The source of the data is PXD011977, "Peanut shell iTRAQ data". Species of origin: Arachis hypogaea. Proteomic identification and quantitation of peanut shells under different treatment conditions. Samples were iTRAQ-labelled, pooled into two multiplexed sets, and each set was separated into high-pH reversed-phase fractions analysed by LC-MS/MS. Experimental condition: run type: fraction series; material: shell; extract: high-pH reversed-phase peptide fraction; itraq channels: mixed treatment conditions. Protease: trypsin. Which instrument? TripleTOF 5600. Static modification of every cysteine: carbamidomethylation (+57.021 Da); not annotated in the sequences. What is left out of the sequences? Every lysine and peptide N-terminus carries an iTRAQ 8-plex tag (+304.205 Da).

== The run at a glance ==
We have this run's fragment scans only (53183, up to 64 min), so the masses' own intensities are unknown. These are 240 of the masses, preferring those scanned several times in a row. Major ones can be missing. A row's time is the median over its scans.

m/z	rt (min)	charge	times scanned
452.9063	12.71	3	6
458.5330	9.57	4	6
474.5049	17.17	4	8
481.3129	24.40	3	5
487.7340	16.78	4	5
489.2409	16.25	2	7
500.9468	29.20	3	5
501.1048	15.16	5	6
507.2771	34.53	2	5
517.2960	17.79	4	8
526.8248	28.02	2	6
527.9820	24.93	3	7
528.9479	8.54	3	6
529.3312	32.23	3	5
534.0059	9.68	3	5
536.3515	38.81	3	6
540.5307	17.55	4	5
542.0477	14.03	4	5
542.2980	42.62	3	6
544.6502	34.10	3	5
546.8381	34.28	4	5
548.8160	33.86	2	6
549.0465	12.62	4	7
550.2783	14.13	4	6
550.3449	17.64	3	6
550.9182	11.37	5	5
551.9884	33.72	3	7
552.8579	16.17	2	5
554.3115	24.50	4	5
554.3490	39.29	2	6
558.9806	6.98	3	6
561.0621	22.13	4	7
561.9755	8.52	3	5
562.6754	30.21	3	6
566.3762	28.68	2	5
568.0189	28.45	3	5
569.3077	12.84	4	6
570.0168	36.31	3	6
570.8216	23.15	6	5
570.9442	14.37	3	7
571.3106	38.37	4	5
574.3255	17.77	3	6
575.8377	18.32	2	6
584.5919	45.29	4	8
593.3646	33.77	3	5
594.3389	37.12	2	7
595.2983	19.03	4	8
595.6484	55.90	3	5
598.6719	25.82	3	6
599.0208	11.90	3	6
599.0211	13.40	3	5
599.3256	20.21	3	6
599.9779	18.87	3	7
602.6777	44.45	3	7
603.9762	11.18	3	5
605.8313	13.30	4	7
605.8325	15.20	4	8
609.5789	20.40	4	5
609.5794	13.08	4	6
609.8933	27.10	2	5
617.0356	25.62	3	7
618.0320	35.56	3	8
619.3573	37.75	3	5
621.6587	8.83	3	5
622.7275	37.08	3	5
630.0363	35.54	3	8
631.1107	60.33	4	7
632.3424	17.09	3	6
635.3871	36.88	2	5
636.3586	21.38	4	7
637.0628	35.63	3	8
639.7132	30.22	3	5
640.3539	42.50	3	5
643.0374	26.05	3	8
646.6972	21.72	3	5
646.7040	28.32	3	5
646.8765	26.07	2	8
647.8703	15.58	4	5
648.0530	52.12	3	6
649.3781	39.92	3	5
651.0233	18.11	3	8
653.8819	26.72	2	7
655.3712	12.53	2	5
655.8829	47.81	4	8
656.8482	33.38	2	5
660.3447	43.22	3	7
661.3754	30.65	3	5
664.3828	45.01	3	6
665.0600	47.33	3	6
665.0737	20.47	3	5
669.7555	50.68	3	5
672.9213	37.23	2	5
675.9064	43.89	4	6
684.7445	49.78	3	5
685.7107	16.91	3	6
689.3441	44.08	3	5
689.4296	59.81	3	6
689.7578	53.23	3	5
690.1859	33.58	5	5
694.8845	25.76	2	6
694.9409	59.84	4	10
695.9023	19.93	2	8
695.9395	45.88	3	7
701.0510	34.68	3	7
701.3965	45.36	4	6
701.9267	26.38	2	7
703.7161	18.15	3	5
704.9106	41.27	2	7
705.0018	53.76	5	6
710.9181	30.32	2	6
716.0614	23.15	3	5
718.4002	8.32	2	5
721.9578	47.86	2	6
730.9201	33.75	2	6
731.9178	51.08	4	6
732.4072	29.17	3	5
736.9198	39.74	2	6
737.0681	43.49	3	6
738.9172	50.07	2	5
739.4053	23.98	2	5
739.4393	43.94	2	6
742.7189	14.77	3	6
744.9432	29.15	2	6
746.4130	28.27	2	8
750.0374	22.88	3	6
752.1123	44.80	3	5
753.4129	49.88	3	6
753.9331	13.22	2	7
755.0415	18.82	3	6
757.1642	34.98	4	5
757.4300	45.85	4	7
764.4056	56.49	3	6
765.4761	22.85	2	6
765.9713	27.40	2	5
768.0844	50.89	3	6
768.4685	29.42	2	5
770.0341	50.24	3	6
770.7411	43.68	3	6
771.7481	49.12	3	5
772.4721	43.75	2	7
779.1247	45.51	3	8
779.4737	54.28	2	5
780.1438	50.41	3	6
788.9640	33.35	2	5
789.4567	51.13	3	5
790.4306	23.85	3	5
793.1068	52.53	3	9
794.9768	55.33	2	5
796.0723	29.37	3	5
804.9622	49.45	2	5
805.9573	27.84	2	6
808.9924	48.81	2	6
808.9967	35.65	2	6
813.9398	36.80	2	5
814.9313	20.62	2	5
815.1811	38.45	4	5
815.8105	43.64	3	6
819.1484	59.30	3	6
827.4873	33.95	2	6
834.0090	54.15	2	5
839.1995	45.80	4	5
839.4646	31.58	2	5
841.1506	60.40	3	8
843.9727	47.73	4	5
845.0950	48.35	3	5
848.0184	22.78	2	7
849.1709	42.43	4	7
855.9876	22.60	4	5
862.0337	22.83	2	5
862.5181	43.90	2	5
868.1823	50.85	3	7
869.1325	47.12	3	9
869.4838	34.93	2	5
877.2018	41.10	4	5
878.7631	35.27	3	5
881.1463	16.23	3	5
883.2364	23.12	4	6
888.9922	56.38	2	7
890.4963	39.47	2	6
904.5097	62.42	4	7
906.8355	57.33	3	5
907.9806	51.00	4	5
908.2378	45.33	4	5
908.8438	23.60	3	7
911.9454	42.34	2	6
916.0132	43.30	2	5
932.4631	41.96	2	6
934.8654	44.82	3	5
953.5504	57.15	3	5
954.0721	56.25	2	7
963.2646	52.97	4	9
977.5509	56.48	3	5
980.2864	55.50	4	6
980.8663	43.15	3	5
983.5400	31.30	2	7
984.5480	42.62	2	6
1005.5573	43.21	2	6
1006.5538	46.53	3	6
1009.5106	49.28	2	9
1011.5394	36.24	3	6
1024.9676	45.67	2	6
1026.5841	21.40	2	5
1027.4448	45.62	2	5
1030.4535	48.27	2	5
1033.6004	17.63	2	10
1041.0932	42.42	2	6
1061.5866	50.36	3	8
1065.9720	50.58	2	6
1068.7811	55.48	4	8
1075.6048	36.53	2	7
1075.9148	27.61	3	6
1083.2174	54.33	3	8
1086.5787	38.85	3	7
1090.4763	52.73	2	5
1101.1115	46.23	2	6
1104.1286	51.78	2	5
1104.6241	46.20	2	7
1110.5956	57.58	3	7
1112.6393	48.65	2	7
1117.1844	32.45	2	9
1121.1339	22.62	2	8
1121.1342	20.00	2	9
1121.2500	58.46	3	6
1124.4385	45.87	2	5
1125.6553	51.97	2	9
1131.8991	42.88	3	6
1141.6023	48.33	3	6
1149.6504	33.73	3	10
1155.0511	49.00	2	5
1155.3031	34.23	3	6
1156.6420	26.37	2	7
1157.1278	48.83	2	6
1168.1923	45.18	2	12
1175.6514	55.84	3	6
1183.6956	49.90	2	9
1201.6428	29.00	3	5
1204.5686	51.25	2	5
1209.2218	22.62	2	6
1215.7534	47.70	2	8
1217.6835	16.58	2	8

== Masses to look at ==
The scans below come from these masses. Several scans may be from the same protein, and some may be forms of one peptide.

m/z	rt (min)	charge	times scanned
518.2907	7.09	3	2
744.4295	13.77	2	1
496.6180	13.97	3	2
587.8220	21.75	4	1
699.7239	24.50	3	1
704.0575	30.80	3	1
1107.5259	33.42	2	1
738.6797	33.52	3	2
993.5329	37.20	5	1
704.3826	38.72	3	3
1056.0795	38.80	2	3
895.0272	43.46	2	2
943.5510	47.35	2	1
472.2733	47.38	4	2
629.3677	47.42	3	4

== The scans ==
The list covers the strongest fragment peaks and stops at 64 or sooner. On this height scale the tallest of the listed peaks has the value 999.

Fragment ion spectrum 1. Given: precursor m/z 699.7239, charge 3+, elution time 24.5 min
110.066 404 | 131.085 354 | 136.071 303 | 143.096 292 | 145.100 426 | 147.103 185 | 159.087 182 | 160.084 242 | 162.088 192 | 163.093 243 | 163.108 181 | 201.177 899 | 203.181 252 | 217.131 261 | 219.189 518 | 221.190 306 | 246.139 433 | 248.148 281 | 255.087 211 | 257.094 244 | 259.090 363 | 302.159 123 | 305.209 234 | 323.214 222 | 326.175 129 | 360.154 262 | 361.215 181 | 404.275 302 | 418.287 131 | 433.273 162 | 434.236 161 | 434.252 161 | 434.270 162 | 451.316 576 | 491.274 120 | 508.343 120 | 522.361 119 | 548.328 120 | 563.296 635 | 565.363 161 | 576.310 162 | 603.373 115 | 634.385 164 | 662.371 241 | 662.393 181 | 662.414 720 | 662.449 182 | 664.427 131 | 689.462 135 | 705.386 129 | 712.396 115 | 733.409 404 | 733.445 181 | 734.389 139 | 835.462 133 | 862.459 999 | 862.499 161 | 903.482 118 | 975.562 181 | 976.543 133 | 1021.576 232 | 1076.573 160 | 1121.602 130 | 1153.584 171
Call: EEVAEITPFDPNK
Certainty: 99%
Close rivals: none found
Peak identities:
451.316: y1
565.363: y2
662.414: y3
1021.576: y6
434.252: b1
563.296: b2
662.371: b3
733.409: b4
862.459: b5
1076.573: b7
548.328: y2-17
360.154: int(PFD)

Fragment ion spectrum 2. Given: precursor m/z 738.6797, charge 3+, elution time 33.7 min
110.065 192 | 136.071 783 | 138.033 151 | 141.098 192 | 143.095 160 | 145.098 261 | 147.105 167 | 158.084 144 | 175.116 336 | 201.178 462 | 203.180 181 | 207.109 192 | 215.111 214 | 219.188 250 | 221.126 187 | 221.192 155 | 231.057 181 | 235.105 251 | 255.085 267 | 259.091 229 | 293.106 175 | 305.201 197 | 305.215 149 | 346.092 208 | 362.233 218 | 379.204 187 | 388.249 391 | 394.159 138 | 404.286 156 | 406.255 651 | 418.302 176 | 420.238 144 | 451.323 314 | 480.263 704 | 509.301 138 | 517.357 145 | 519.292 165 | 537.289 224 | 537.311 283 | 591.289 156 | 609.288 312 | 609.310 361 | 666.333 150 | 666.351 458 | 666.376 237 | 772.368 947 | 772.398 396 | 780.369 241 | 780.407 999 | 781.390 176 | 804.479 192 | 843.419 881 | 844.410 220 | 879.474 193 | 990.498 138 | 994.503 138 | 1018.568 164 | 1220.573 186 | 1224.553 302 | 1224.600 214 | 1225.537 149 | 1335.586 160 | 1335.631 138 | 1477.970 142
Call: TMENVDDDFAYETFGR
Certainty: 99%
Close rivals: none found
Peak identities:
175.116: y1
379.204: y3
480.263: y4
609.288: y5
772.368: y6
843.419: y7
406.255: b1
537.311: b2
666.351: b3
780.407: b4
879.474: b5
994.503: b6
1224.553: b8
215.111: y2-17
591.289: y5-18
519.292: b2-18
509.301: a2
346.092: int(DDD)
305.215: tag ion

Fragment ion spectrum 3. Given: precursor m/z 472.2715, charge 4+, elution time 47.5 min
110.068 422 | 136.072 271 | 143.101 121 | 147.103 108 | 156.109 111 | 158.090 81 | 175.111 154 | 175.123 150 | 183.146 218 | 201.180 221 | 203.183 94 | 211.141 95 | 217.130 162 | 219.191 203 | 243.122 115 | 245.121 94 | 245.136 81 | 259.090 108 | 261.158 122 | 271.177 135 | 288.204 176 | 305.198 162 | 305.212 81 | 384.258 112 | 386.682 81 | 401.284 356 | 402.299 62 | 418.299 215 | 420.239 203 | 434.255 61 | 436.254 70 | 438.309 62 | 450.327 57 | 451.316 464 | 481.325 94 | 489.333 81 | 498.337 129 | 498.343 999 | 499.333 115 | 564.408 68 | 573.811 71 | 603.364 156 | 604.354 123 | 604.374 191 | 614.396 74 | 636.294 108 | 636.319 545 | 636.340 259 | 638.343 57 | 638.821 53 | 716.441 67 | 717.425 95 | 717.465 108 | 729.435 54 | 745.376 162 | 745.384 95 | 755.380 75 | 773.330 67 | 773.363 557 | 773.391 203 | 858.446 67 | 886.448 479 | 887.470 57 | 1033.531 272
Call: DTDHLFLELPLLR
Certainty: 99%
Close rivals: none found
Peak identities:
288.204: y2
401.284: y3
498.337: y4
420.239: b1
636.319: b3
773.363: b4
886.448: b5
1033.531: b6
573.811: b7(2+)
158.090: y1-17
271.177: y2-17
384.258: y3-17
745.376: a4
305.212: tag ion

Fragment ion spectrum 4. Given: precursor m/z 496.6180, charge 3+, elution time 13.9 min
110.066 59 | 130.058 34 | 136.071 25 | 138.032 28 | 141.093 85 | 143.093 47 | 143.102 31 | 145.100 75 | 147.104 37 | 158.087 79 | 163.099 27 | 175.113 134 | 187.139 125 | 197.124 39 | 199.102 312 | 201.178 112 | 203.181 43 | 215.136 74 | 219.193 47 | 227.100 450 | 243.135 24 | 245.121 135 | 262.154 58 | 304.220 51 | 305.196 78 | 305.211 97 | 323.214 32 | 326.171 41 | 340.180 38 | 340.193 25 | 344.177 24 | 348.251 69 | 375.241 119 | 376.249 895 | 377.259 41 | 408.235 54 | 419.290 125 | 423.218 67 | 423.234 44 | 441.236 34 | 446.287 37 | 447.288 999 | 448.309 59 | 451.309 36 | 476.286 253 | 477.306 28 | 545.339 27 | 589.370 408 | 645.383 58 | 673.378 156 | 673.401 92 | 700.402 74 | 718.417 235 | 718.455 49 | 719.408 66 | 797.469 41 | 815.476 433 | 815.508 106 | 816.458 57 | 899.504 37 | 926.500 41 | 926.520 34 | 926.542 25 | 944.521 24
Call: AAPEPEITISR
Certainty: 99%
Close rivals: none found
Peak identities:
262.154: y2
375.241: y3
476.286: y4
589.370: y5
718.417: y6
815.476: y7
408.235: y7(2+)
944.521: y8
376.249: b1
447.288: b2
673.378: b4
245.121: y2-17
700.402: y6-18
797.469: y7-18
926.500: y8-18
348.251: a1
419.290: a2
243.135: int(EI)
441.236: int(PEIT)

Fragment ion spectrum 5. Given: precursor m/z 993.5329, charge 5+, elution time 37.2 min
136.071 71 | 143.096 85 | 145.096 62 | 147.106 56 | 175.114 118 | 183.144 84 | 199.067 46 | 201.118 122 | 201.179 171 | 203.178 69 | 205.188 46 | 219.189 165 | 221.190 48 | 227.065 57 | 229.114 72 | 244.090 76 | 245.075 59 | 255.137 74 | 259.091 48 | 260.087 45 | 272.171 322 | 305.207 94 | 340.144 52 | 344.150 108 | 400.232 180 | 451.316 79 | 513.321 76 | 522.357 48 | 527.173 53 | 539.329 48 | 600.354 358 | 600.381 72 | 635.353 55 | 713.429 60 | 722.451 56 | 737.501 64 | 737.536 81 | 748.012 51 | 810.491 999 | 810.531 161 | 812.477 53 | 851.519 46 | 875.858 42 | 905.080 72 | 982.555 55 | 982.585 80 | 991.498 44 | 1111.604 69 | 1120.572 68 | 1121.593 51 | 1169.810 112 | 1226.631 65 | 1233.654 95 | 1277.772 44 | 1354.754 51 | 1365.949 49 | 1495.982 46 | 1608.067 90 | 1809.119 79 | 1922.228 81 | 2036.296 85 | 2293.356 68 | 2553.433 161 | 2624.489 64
Call: KKPVEISNLNEESGDAVEDLDDVAEQDEGDPISLQPR
Certainty: 90%
Close rivals: none found
Peak identities:
272.171: y2
400.232: y3
513.321: y4
600.354: y5
713.429: y6
810.491: y7
737.501: b1
1169.810: b2
1365.949: b4
1608.067: b6
1809.119: b8
905.080: b8(2+)
1922.228: b9
2036.296: b10
722.451: b11(3+)
2553.433: b15
2624.489: b16
260.087: int(SGD)
344.150: int(VED)

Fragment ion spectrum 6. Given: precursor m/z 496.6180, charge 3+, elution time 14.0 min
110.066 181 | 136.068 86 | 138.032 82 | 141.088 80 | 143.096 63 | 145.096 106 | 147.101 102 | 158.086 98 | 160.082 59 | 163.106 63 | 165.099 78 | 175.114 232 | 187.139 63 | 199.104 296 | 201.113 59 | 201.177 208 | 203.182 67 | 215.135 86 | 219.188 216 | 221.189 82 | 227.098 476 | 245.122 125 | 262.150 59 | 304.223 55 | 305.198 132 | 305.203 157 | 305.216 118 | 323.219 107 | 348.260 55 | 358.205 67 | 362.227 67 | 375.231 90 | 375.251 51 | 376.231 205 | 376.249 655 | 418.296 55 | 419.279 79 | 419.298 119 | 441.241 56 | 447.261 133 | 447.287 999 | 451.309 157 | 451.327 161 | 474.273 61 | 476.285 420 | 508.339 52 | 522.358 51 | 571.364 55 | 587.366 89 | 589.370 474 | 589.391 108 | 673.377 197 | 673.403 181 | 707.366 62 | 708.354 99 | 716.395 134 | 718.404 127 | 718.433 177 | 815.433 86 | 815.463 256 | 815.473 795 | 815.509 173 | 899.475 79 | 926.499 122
Same precursor as scan 4 and at about the same time. Shared peaks include scan 4's b2, b4, y2, y3, y4, y5, y6 and y7.
Call: AAPEPEITISR
Certainty: 99%
Close rivals: none found
Peak identities:
262.150: y2
375.231: y3
476.285: y4
589.370: y5
718.404: y6
815.463: y7
376.249: b1
447.287: b2
673.377: b4
899.475: b6
245.122: y2-17
358.205: y3-17
571.364: y5-18
926.499: y8-18
348.260: a1
419.298: a2

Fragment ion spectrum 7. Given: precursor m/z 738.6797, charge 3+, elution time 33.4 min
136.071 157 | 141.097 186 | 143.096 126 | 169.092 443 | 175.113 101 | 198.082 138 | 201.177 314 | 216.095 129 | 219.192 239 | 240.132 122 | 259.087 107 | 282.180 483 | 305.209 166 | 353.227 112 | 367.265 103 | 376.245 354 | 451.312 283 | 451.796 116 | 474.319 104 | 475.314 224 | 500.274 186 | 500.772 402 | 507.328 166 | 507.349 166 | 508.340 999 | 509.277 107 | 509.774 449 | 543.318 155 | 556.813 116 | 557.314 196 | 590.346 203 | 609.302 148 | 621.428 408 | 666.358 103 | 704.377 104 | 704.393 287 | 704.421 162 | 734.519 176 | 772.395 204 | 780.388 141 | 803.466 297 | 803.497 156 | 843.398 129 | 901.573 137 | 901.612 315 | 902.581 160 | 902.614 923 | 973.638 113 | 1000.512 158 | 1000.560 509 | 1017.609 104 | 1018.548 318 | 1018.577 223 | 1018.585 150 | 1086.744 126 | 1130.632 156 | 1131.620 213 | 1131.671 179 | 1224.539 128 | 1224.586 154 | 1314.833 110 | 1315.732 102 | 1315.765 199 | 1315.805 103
Call: TMENVDDDFAYETFGR
Certainty: 90%
Close rivals: none found
Peak identities:
609.302: y5
843.398: y7
780.388: b4
1224.539: b8

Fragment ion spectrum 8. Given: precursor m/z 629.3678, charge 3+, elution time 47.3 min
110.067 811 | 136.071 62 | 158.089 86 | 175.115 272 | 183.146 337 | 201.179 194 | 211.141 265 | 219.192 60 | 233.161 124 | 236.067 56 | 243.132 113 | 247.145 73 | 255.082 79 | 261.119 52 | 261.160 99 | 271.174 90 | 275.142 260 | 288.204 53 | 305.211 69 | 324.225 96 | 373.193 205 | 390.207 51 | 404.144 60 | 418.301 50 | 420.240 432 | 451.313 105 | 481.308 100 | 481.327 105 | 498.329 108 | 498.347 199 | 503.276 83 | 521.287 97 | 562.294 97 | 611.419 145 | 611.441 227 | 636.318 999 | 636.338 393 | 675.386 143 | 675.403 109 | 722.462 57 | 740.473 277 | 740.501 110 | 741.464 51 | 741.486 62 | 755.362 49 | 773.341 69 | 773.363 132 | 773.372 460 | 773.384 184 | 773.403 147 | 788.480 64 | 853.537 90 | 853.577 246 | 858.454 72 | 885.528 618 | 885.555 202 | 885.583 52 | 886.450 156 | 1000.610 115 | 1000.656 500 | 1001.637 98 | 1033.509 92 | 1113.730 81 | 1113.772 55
Same neutral mass as scan 3, in a different charge state and at about the same time. Recurring here: that scan's b1, b3, b4, b5, b6, y2 and y4.
Call: DTDHLFLELPLLR
Certainty: 99%
Close rivals: none found
Peak identities:
288.204: y2
498.347: y4
611.419: y5
740.473: y6
853.537: y7
1000.610: y8
420.240: b1
521.287: b2
636.318: b3
773.372: b4
886.450: b5
1033.509: b6
271.174: y2-17
481.308: y4-17
722.462: y6-18
503.276: b2-18
755.362: b4-18
324.225: int(LPL)
305.211: tag ion

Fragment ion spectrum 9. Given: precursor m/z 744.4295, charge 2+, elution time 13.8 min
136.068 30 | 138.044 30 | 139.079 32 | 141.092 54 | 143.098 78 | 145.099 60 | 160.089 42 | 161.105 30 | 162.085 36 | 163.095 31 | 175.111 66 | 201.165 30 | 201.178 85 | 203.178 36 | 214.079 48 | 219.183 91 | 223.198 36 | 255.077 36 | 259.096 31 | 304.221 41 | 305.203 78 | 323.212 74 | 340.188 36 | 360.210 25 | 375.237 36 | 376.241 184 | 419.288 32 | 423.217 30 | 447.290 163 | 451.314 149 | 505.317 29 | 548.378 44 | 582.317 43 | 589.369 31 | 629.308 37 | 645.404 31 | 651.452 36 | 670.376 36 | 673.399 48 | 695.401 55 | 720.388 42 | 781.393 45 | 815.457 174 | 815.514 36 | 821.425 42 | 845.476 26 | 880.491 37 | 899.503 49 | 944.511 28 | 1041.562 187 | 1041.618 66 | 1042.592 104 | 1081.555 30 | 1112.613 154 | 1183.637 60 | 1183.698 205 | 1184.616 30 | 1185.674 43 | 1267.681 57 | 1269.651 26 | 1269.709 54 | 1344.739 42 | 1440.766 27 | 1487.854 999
Same neutral mass as scan 4, at another charge and at about the same time. The peaks in common include scan 4's b2, y3, y5 and y8.
Call: AAPEPEITISR
Certainty: 99%
Close rivals: none found
Peak identities:
375.237: y3
589.369: y5
815.457: y7
944.511: y8
1041.562: y9
1112.613: y10
447.290: b2
419.288: a2
1487.854: parent

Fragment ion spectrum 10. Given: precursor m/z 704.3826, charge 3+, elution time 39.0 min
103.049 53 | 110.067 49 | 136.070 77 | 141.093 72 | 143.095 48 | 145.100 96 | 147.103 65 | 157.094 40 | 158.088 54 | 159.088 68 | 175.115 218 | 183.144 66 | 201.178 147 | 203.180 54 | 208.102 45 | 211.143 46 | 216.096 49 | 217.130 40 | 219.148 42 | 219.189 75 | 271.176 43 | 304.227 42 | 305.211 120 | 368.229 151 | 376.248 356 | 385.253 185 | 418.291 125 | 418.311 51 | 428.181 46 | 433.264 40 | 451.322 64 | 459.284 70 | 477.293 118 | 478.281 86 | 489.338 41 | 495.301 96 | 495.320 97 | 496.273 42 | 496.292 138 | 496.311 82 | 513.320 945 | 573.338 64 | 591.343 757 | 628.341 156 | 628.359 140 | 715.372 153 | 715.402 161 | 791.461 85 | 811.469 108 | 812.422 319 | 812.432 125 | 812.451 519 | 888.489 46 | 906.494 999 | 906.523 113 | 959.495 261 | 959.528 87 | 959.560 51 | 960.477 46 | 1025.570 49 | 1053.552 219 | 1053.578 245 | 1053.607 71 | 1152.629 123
Call: ATNISDFVFPSN(+0.98)QPLR
Certainty: 99%
Close rivals: none found
Peak identities:
385.253: y3
513.320: y4
628.341: y5
715.372: y6
812.422: y7
959.495: y8
376.248: b1
477.293: b2
591.343: b3
791.461: b5
906.494: b6
1053.552: b7
1152.629: b8
271.176: y2-17
368.229: y3-17
495.301: y4-18
496.292: y4-17
459.284: b2-18
573.338: b3-18
888.489: b6-18
211.143: int(PL)
216.096: int(TN)
428.181: int(PSN(+0.98)Q)
305.211: tag ion

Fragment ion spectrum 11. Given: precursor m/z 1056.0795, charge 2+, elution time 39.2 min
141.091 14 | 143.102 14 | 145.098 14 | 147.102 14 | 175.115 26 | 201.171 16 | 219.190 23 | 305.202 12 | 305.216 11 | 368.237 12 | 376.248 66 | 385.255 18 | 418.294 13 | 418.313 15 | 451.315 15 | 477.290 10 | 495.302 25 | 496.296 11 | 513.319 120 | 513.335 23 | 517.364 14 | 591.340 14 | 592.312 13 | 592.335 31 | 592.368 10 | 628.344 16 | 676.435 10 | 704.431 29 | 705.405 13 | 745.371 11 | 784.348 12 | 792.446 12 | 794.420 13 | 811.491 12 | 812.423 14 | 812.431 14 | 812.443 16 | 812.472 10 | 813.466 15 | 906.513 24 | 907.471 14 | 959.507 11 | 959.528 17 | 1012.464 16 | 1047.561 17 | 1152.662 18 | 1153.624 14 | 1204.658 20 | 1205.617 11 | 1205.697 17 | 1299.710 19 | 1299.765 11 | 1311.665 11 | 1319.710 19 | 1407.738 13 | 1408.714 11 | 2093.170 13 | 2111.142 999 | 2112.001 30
The same neutral mass as scan 10, in a different charge state and at about the same time. The peaks in common include scan 10's b1, b2, b3, y3, y4, y5, y7 and y8.
Call: ATNISDFVFPSN(+0.98)QPLR
Certainty: 80%
Close rivals: ATN(+0.98)ISDFVFPSNQPLR (prob. 10%)
Positional isomers that this scan does not fully resolve.
Peak identities, assuming the first:
385.255: y3
513.319: y4
628.344: y5
812.423: y7
959.507: y8
1205.617: y10
376.248: b1
477.290: b2
591.340: b3
704.431: b4
1299.710: b9
368.237: y3-17
495.302: y4-18
496.296: y4-17
794.420: y7-18
1047.561: parent-17(2+)

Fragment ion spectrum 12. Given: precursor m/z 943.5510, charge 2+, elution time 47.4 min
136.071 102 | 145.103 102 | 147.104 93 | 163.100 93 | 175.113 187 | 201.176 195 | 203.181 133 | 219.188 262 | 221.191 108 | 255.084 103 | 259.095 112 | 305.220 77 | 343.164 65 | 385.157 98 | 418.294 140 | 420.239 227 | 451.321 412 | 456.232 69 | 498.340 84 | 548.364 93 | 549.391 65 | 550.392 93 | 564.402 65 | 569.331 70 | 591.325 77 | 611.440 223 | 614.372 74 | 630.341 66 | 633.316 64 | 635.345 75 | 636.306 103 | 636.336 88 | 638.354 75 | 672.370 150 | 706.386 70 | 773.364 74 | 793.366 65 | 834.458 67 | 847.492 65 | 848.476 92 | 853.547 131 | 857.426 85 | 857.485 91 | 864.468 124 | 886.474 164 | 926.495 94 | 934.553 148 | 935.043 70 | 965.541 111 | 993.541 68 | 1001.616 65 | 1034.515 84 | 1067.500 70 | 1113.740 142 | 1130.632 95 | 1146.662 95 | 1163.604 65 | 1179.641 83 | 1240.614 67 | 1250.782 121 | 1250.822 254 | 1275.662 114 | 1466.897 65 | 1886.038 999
Same neutral mass as scan 8, at another charge and at about the same time. The peaks in common include that scan's b1, b3, b4, y4 and y7.
Call: DTDHLFLELPLLR
Certainty: 90%
Close rivals: none found
Peak identities:
498.340: y4
853.547: y7
1250.782: y10
420.239: b1
636.306: b3
773.364: b4
886.474: b5
1275.662: b8
847.492: b12-18(2+)
935.043: parent-17(2+)

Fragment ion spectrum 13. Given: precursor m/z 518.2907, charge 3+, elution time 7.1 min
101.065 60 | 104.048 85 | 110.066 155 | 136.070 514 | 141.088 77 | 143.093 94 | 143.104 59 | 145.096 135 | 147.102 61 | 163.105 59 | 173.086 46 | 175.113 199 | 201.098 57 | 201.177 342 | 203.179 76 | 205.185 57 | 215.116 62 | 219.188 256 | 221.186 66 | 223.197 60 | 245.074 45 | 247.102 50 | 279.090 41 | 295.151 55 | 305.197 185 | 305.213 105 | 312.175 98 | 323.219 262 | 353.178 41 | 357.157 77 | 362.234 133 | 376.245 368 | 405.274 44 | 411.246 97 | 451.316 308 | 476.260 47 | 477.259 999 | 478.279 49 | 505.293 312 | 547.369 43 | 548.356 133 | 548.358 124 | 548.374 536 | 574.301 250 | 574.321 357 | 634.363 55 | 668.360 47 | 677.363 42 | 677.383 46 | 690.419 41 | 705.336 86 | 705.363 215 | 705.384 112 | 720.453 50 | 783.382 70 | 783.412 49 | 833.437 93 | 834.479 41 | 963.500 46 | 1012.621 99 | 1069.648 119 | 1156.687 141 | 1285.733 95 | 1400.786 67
Call: GDPMQATPK
Certainty: 99%
Close rivals: none found
Peak identities:
451.316: y1
548.374: y2
720.453: y4
362.234: b1
477.259: b2
574.321: b3
705.363: b4
677.363: a4
357.157: int(PMQ)
305.213: tag ion

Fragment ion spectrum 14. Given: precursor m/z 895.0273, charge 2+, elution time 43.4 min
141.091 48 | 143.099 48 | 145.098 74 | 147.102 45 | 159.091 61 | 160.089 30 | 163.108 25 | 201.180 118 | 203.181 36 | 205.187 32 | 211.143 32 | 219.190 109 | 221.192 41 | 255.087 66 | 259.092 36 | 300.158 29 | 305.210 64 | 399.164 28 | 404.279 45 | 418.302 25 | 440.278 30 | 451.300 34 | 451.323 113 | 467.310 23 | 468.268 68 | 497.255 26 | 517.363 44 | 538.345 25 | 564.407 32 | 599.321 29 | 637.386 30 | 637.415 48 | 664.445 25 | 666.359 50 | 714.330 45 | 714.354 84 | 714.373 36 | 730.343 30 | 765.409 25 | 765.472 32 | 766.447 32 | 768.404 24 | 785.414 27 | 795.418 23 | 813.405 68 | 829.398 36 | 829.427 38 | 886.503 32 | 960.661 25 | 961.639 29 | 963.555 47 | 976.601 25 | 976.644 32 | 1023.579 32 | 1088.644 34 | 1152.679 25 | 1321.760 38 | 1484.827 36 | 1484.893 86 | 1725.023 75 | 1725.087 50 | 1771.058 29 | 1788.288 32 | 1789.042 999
Call: YMDVPILW(+15.99)K
Certainty: 25%
Close rivals: YMDVP(+15.99)ILWK (prob. 20%); other (prob. 55%)
Positional isomers that this scan does not fully resolve.
Peak identities, assuming the first:
451.323: y1
440.278: y4(2+)
976.601: y5
538.345: y6(2+)
1321.760: y8
468.268: b1
599.321: b2
714.354: b3
813.405: b4
785.414: a4
886.503: parent-17(2+)
159.091: W immonium

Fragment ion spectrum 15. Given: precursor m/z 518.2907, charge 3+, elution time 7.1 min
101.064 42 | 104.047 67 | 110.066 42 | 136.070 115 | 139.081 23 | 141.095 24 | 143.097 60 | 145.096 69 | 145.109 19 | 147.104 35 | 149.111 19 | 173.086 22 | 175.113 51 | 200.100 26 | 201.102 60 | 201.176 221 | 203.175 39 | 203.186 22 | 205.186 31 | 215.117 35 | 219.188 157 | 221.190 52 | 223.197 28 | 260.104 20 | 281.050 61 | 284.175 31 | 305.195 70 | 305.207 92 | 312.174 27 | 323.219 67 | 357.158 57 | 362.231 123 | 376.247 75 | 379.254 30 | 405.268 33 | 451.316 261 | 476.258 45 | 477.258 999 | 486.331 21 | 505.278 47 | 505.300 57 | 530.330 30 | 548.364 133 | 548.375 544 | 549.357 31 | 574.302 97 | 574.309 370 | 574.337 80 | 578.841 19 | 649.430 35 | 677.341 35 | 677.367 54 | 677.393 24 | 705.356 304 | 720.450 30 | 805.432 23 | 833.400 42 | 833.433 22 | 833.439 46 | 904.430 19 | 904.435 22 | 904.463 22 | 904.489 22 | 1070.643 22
The same precursor as scan 13 and at about the same time. The peaks in common include that scan's b1, b2, b3, b4, y1, y2 and y4.
Call: GDPMQATPK
Certainty: 99%
Close rivals: none found
Peak identities:
451.316: y1
548.375: y2
649.430: y3
720.450: y4
362.231: b1
477.258: b2
574.309: b3
705.356: b4
833.400: b5
904.463: b6
260.104: int(MQ)
357.158: int(PMQ)

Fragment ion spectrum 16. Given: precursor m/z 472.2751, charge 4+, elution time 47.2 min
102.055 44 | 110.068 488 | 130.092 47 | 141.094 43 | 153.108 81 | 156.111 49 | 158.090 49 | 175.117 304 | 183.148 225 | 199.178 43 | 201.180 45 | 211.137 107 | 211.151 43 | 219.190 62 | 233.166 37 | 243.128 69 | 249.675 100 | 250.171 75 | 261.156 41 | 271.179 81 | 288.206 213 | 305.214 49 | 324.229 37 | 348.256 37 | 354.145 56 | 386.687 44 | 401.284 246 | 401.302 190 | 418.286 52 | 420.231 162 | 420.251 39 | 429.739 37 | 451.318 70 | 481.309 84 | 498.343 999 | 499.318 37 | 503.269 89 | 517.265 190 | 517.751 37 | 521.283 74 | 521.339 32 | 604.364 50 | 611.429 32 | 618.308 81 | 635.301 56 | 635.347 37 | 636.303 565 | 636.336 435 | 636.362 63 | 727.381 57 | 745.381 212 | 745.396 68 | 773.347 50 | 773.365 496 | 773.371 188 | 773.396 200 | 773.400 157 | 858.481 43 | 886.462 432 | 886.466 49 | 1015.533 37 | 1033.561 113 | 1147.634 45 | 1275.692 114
Same neutral mass as scan 8, in a different charge state and at about the same time. Recurring here: scan 8's b2, b3, b4, b5, y2, y4 and y5.
Call: DTDHLFLELPLLR
Certainty: 99%
Close rivals: none found
Peak identities:
175.117: y1
288.206: y2
401.284: y3
498.343: y4
249.675: y4(2+)
611.429: y5
521.283: b2
636.303: b3
773.371: b4
886.462: b5
517.265: b6(2+)
158.090: y1-17
271.179: y2-17
481.309: y4-17
503.269: b2-18
618.308: b3-18
1015.533: b6-18
745.381: a4
324.229: int(LPL)
102.055: E immonium
305.214: tag ion

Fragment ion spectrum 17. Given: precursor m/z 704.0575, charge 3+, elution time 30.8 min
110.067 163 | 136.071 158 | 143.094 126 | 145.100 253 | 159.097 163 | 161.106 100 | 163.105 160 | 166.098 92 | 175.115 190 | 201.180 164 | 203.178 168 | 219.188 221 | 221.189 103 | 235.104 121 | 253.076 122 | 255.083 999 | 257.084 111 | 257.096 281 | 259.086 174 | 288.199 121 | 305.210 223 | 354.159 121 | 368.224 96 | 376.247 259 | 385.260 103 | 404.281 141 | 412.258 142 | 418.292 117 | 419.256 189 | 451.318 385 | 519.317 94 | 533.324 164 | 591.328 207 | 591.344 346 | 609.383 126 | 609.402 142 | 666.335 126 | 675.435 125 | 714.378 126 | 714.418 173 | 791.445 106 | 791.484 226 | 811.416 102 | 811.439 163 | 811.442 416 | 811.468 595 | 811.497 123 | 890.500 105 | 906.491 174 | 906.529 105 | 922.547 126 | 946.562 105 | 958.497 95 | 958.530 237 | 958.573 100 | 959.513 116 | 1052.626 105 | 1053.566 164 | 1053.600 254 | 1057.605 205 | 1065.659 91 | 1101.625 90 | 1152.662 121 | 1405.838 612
Relative to scan 10, the neutral mass is about 0.98 Da lighter. Recurring here: that scan's b1, b3, b5, b6, b7 and y3. Moved by the same mass: that scan's y7 to 811.442.
Call: ATNISDFVFPSNQPLR
Certainty: 99%
Close rivals: none found
Peak identities:
288.199: y2
385.260: y3
714.378: y6
811.442: y7
958.497: y8
376.247: b1
591.344: b3
791.445: b5
906.491: b6
1053.566: b7
368.224: y3-17
305.210: tag ion

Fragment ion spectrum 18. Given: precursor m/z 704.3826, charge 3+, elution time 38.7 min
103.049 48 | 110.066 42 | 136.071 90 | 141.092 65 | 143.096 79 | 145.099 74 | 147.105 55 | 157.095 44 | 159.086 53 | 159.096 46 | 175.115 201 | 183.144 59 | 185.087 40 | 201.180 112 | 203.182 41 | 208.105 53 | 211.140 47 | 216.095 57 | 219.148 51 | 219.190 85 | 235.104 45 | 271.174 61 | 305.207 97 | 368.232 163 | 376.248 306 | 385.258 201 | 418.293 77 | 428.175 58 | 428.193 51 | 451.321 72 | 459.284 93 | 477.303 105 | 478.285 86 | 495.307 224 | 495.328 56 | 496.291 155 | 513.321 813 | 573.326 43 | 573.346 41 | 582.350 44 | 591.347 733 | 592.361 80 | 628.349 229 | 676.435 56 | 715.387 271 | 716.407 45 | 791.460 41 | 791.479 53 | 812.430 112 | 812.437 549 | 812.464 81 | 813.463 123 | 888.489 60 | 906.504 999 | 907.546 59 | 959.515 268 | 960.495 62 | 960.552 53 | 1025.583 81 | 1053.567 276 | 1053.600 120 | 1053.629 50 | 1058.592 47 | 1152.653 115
The same precursor as scan 10 and at about the same time. The peaks in common include that scan's b7, b8, y3, y4, y5, y6, y7 and y8.
Call: ATNISDFVFPSN(+0.98)QPLR
Certainty: 99%
Close rivals: none found
Peak identities:
385.258: y3
513.321: y4
628.349: y5
715.387: y6
812.430: y7
959.515: y8
1058.592: y9
376.248: b1
477.303: b2
591.347: b3
791.460: b5
906.504: b6
1053.567: b7
1152.653: b8
271.174: y2-17
368.232: y3-17
495.307: y4-18
496.291: y4-17
459.284: b2-18
573.326: b3-18
888.489: b6-18

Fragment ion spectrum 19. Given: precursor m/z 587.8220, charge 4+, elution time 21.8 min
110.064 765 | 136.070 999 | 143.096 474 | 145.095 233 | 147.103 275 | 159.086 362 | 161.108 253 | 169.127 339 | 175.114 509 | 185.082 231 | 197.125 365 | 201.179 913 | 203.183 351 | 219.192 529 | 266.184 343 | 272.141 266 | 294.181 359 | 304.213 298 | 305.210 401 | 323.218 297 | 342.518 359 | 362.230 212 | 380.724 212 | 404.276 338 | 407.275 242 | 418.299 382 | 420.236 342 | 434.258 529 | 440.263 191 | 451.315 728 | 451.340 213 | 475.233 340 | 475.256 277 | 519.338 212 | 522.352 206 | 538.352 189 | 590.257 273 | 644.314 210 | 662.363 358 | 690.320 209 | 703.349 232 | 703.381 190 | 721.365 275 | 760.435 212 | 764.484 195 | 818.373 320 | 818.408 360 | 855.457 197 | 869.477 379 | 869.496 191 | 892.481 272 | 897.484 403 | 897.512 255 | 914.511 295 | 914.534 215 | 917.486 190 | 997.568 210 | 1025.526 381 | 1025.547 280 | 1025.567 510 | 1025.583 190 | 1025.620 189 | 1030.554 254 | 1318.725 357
Call: RNANHQPPVLVDLDWNR
Certainty: 99%
Close rivals: none found
Peak identities:
475.233: y3
590.257: y4
703.349: y5
818.373: y6
662.363: y11(2+)
760.435: b4
380.724: b4(2+)
897.484: b5
1025.547: b6
342.518: b6(3+)
1318.725: b9
1030.554: b15(2+)
869.496: a5
305.210: tag ion

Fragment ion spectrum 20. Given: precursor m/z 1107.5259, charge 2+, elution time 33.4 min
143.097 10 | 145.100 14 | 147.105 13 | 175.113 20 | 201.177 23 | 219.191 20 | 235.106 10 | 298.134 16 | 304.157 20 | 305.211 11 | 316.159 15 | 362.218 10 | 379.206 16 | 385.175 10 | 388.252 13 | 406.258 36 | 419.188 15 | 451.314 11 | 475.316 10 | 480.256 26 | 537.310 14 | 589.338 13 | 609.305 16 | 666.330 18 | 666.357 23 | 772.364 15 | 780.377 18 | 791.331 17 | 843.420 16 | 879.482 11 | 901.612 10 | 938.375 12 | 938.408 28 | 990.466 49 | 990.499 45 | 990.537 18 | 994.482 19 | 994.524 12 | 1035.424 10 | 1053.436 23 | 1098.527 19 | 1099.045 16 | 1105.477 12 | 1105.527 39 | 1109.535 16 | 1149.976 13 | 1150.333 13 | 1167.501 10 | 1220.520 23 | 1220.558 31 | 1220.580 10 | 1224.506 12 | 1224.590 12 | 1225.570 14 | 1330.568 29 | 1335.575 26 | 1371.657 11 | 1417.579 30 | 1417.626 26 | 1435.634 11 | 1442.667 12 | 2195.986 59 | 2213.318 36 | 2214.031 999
Same neutral mass as scan 2, at another charge and at about the same time. Shared peaks include that scan's b1, b2, b6, y3, y4 and y6.
Call: TMENVDDDFAYETFGR
Certainty: 90%
Close rivals: none found
Peak identities:
379.206: y3
480.256: y4
609.305: y5
772.364: y6
990.466: y8
1105.477: y9
1220.520: y10
1335.575: y11
406.258: b1
537.310: b2
780.377: b4
994.482: b6
1442.667: b10
1417.579: y12-17
305.211: tag ion

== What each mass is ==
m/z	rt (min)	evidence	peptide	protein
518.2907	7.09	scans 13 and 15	GDPMQATPK	a variant or close relative of Tyrosinase copper-binding domain-containing protein (A0A444ZWV1)
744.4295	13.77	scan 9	AAPEPEITISR	methionine--tRNA ligase (A0A445E2D4)
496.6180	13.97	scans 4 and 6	AAPEPEITISR	methionine--tRNA ligase (A0A445E2D4)
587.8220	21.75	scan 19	RNANHQPPVLVDLDWNR	Tyrosinase copper-binding domain-containing protein (A0A444ZWV1)
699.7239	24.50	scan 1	EEVAEITPFDPNK	a variant or close relative of Eukaryotic translation initiation factor 2 subunit beta (A0A445EVB2)
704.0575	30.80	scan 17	ATNISDFVFPSNQPLR	Tyrosinase copper-binding domain-containing protein (A0A444ZWV1)
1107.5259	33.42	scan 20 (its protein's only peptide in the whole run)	TMENVDDDFAYETFGR	Small ribosomal subunit protein bS18c (A0A444ZBZ3) (rests on one peptide)
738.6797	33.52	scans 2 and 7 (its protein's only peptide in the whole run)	TMENVDDDFAYETFGR	Small ribosomal subunit protein bS18c (A0A444ZBZ3) (rests on one peptide)
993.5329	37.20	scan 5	KKPVEISNLNEESGDAVEDLDDVAEQDEGDPISLQPR	Eukaryotic translation initiation factor 2 subunit beta (A0A445EVB2)
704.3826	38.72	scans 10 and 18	ATNISDFVFPSN(+0.98)QPLR	Tyrosinase copper-binding domain-containing protein (A0A444ZWV1)
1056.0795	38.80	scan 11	ATNISDFVFPSN(+0.98)QPLR (site uncertain)	Tyrosinase copper-binding domain-containing protein (A0A444ZWV1)
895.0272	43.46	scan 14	YMDVPILW(+15.99)K (only a guess)	a variant or close relative of Tyrosinase copper-binding domain-containing protein (A0A444ZWV1), if the peptide is right
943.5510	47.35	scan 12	DTDHLFLELPLLR	methionine--tRNA ligase (A0A445E2D4)
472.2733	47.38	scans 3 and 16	DTDHLFLELPLLR	methionine--tRNA ligase (A0A445E2D4)
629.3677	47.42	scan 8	DTDHLFLELPLLR	methionine--tRNA ligase (A0A445E2D4)

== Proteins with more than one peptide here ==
- Scans 1 and 5: 2 peptides of Eukaryotic translation initiation factor 2 subunit beta (Ahy_A01g004229, A0A445EVB2) or of its close relatives.
- Scans 3, 4, 6, 8, 9, 12 and 16: 2 peptides of methionine--tRNA ligase (Ahy_A03g016141, A0A445E2D4). These scans cover residues 261-273 and 740-750 of its 2009 residues.
- Scans 10, 11, 13, 15, 17, 18 and 19: 3 peptides of Tyrosinase copper-binding domain-containing protein (Ahy_B03g063277, A0A444ZWV1) or of its close relatives. Scan 14 may belong here too.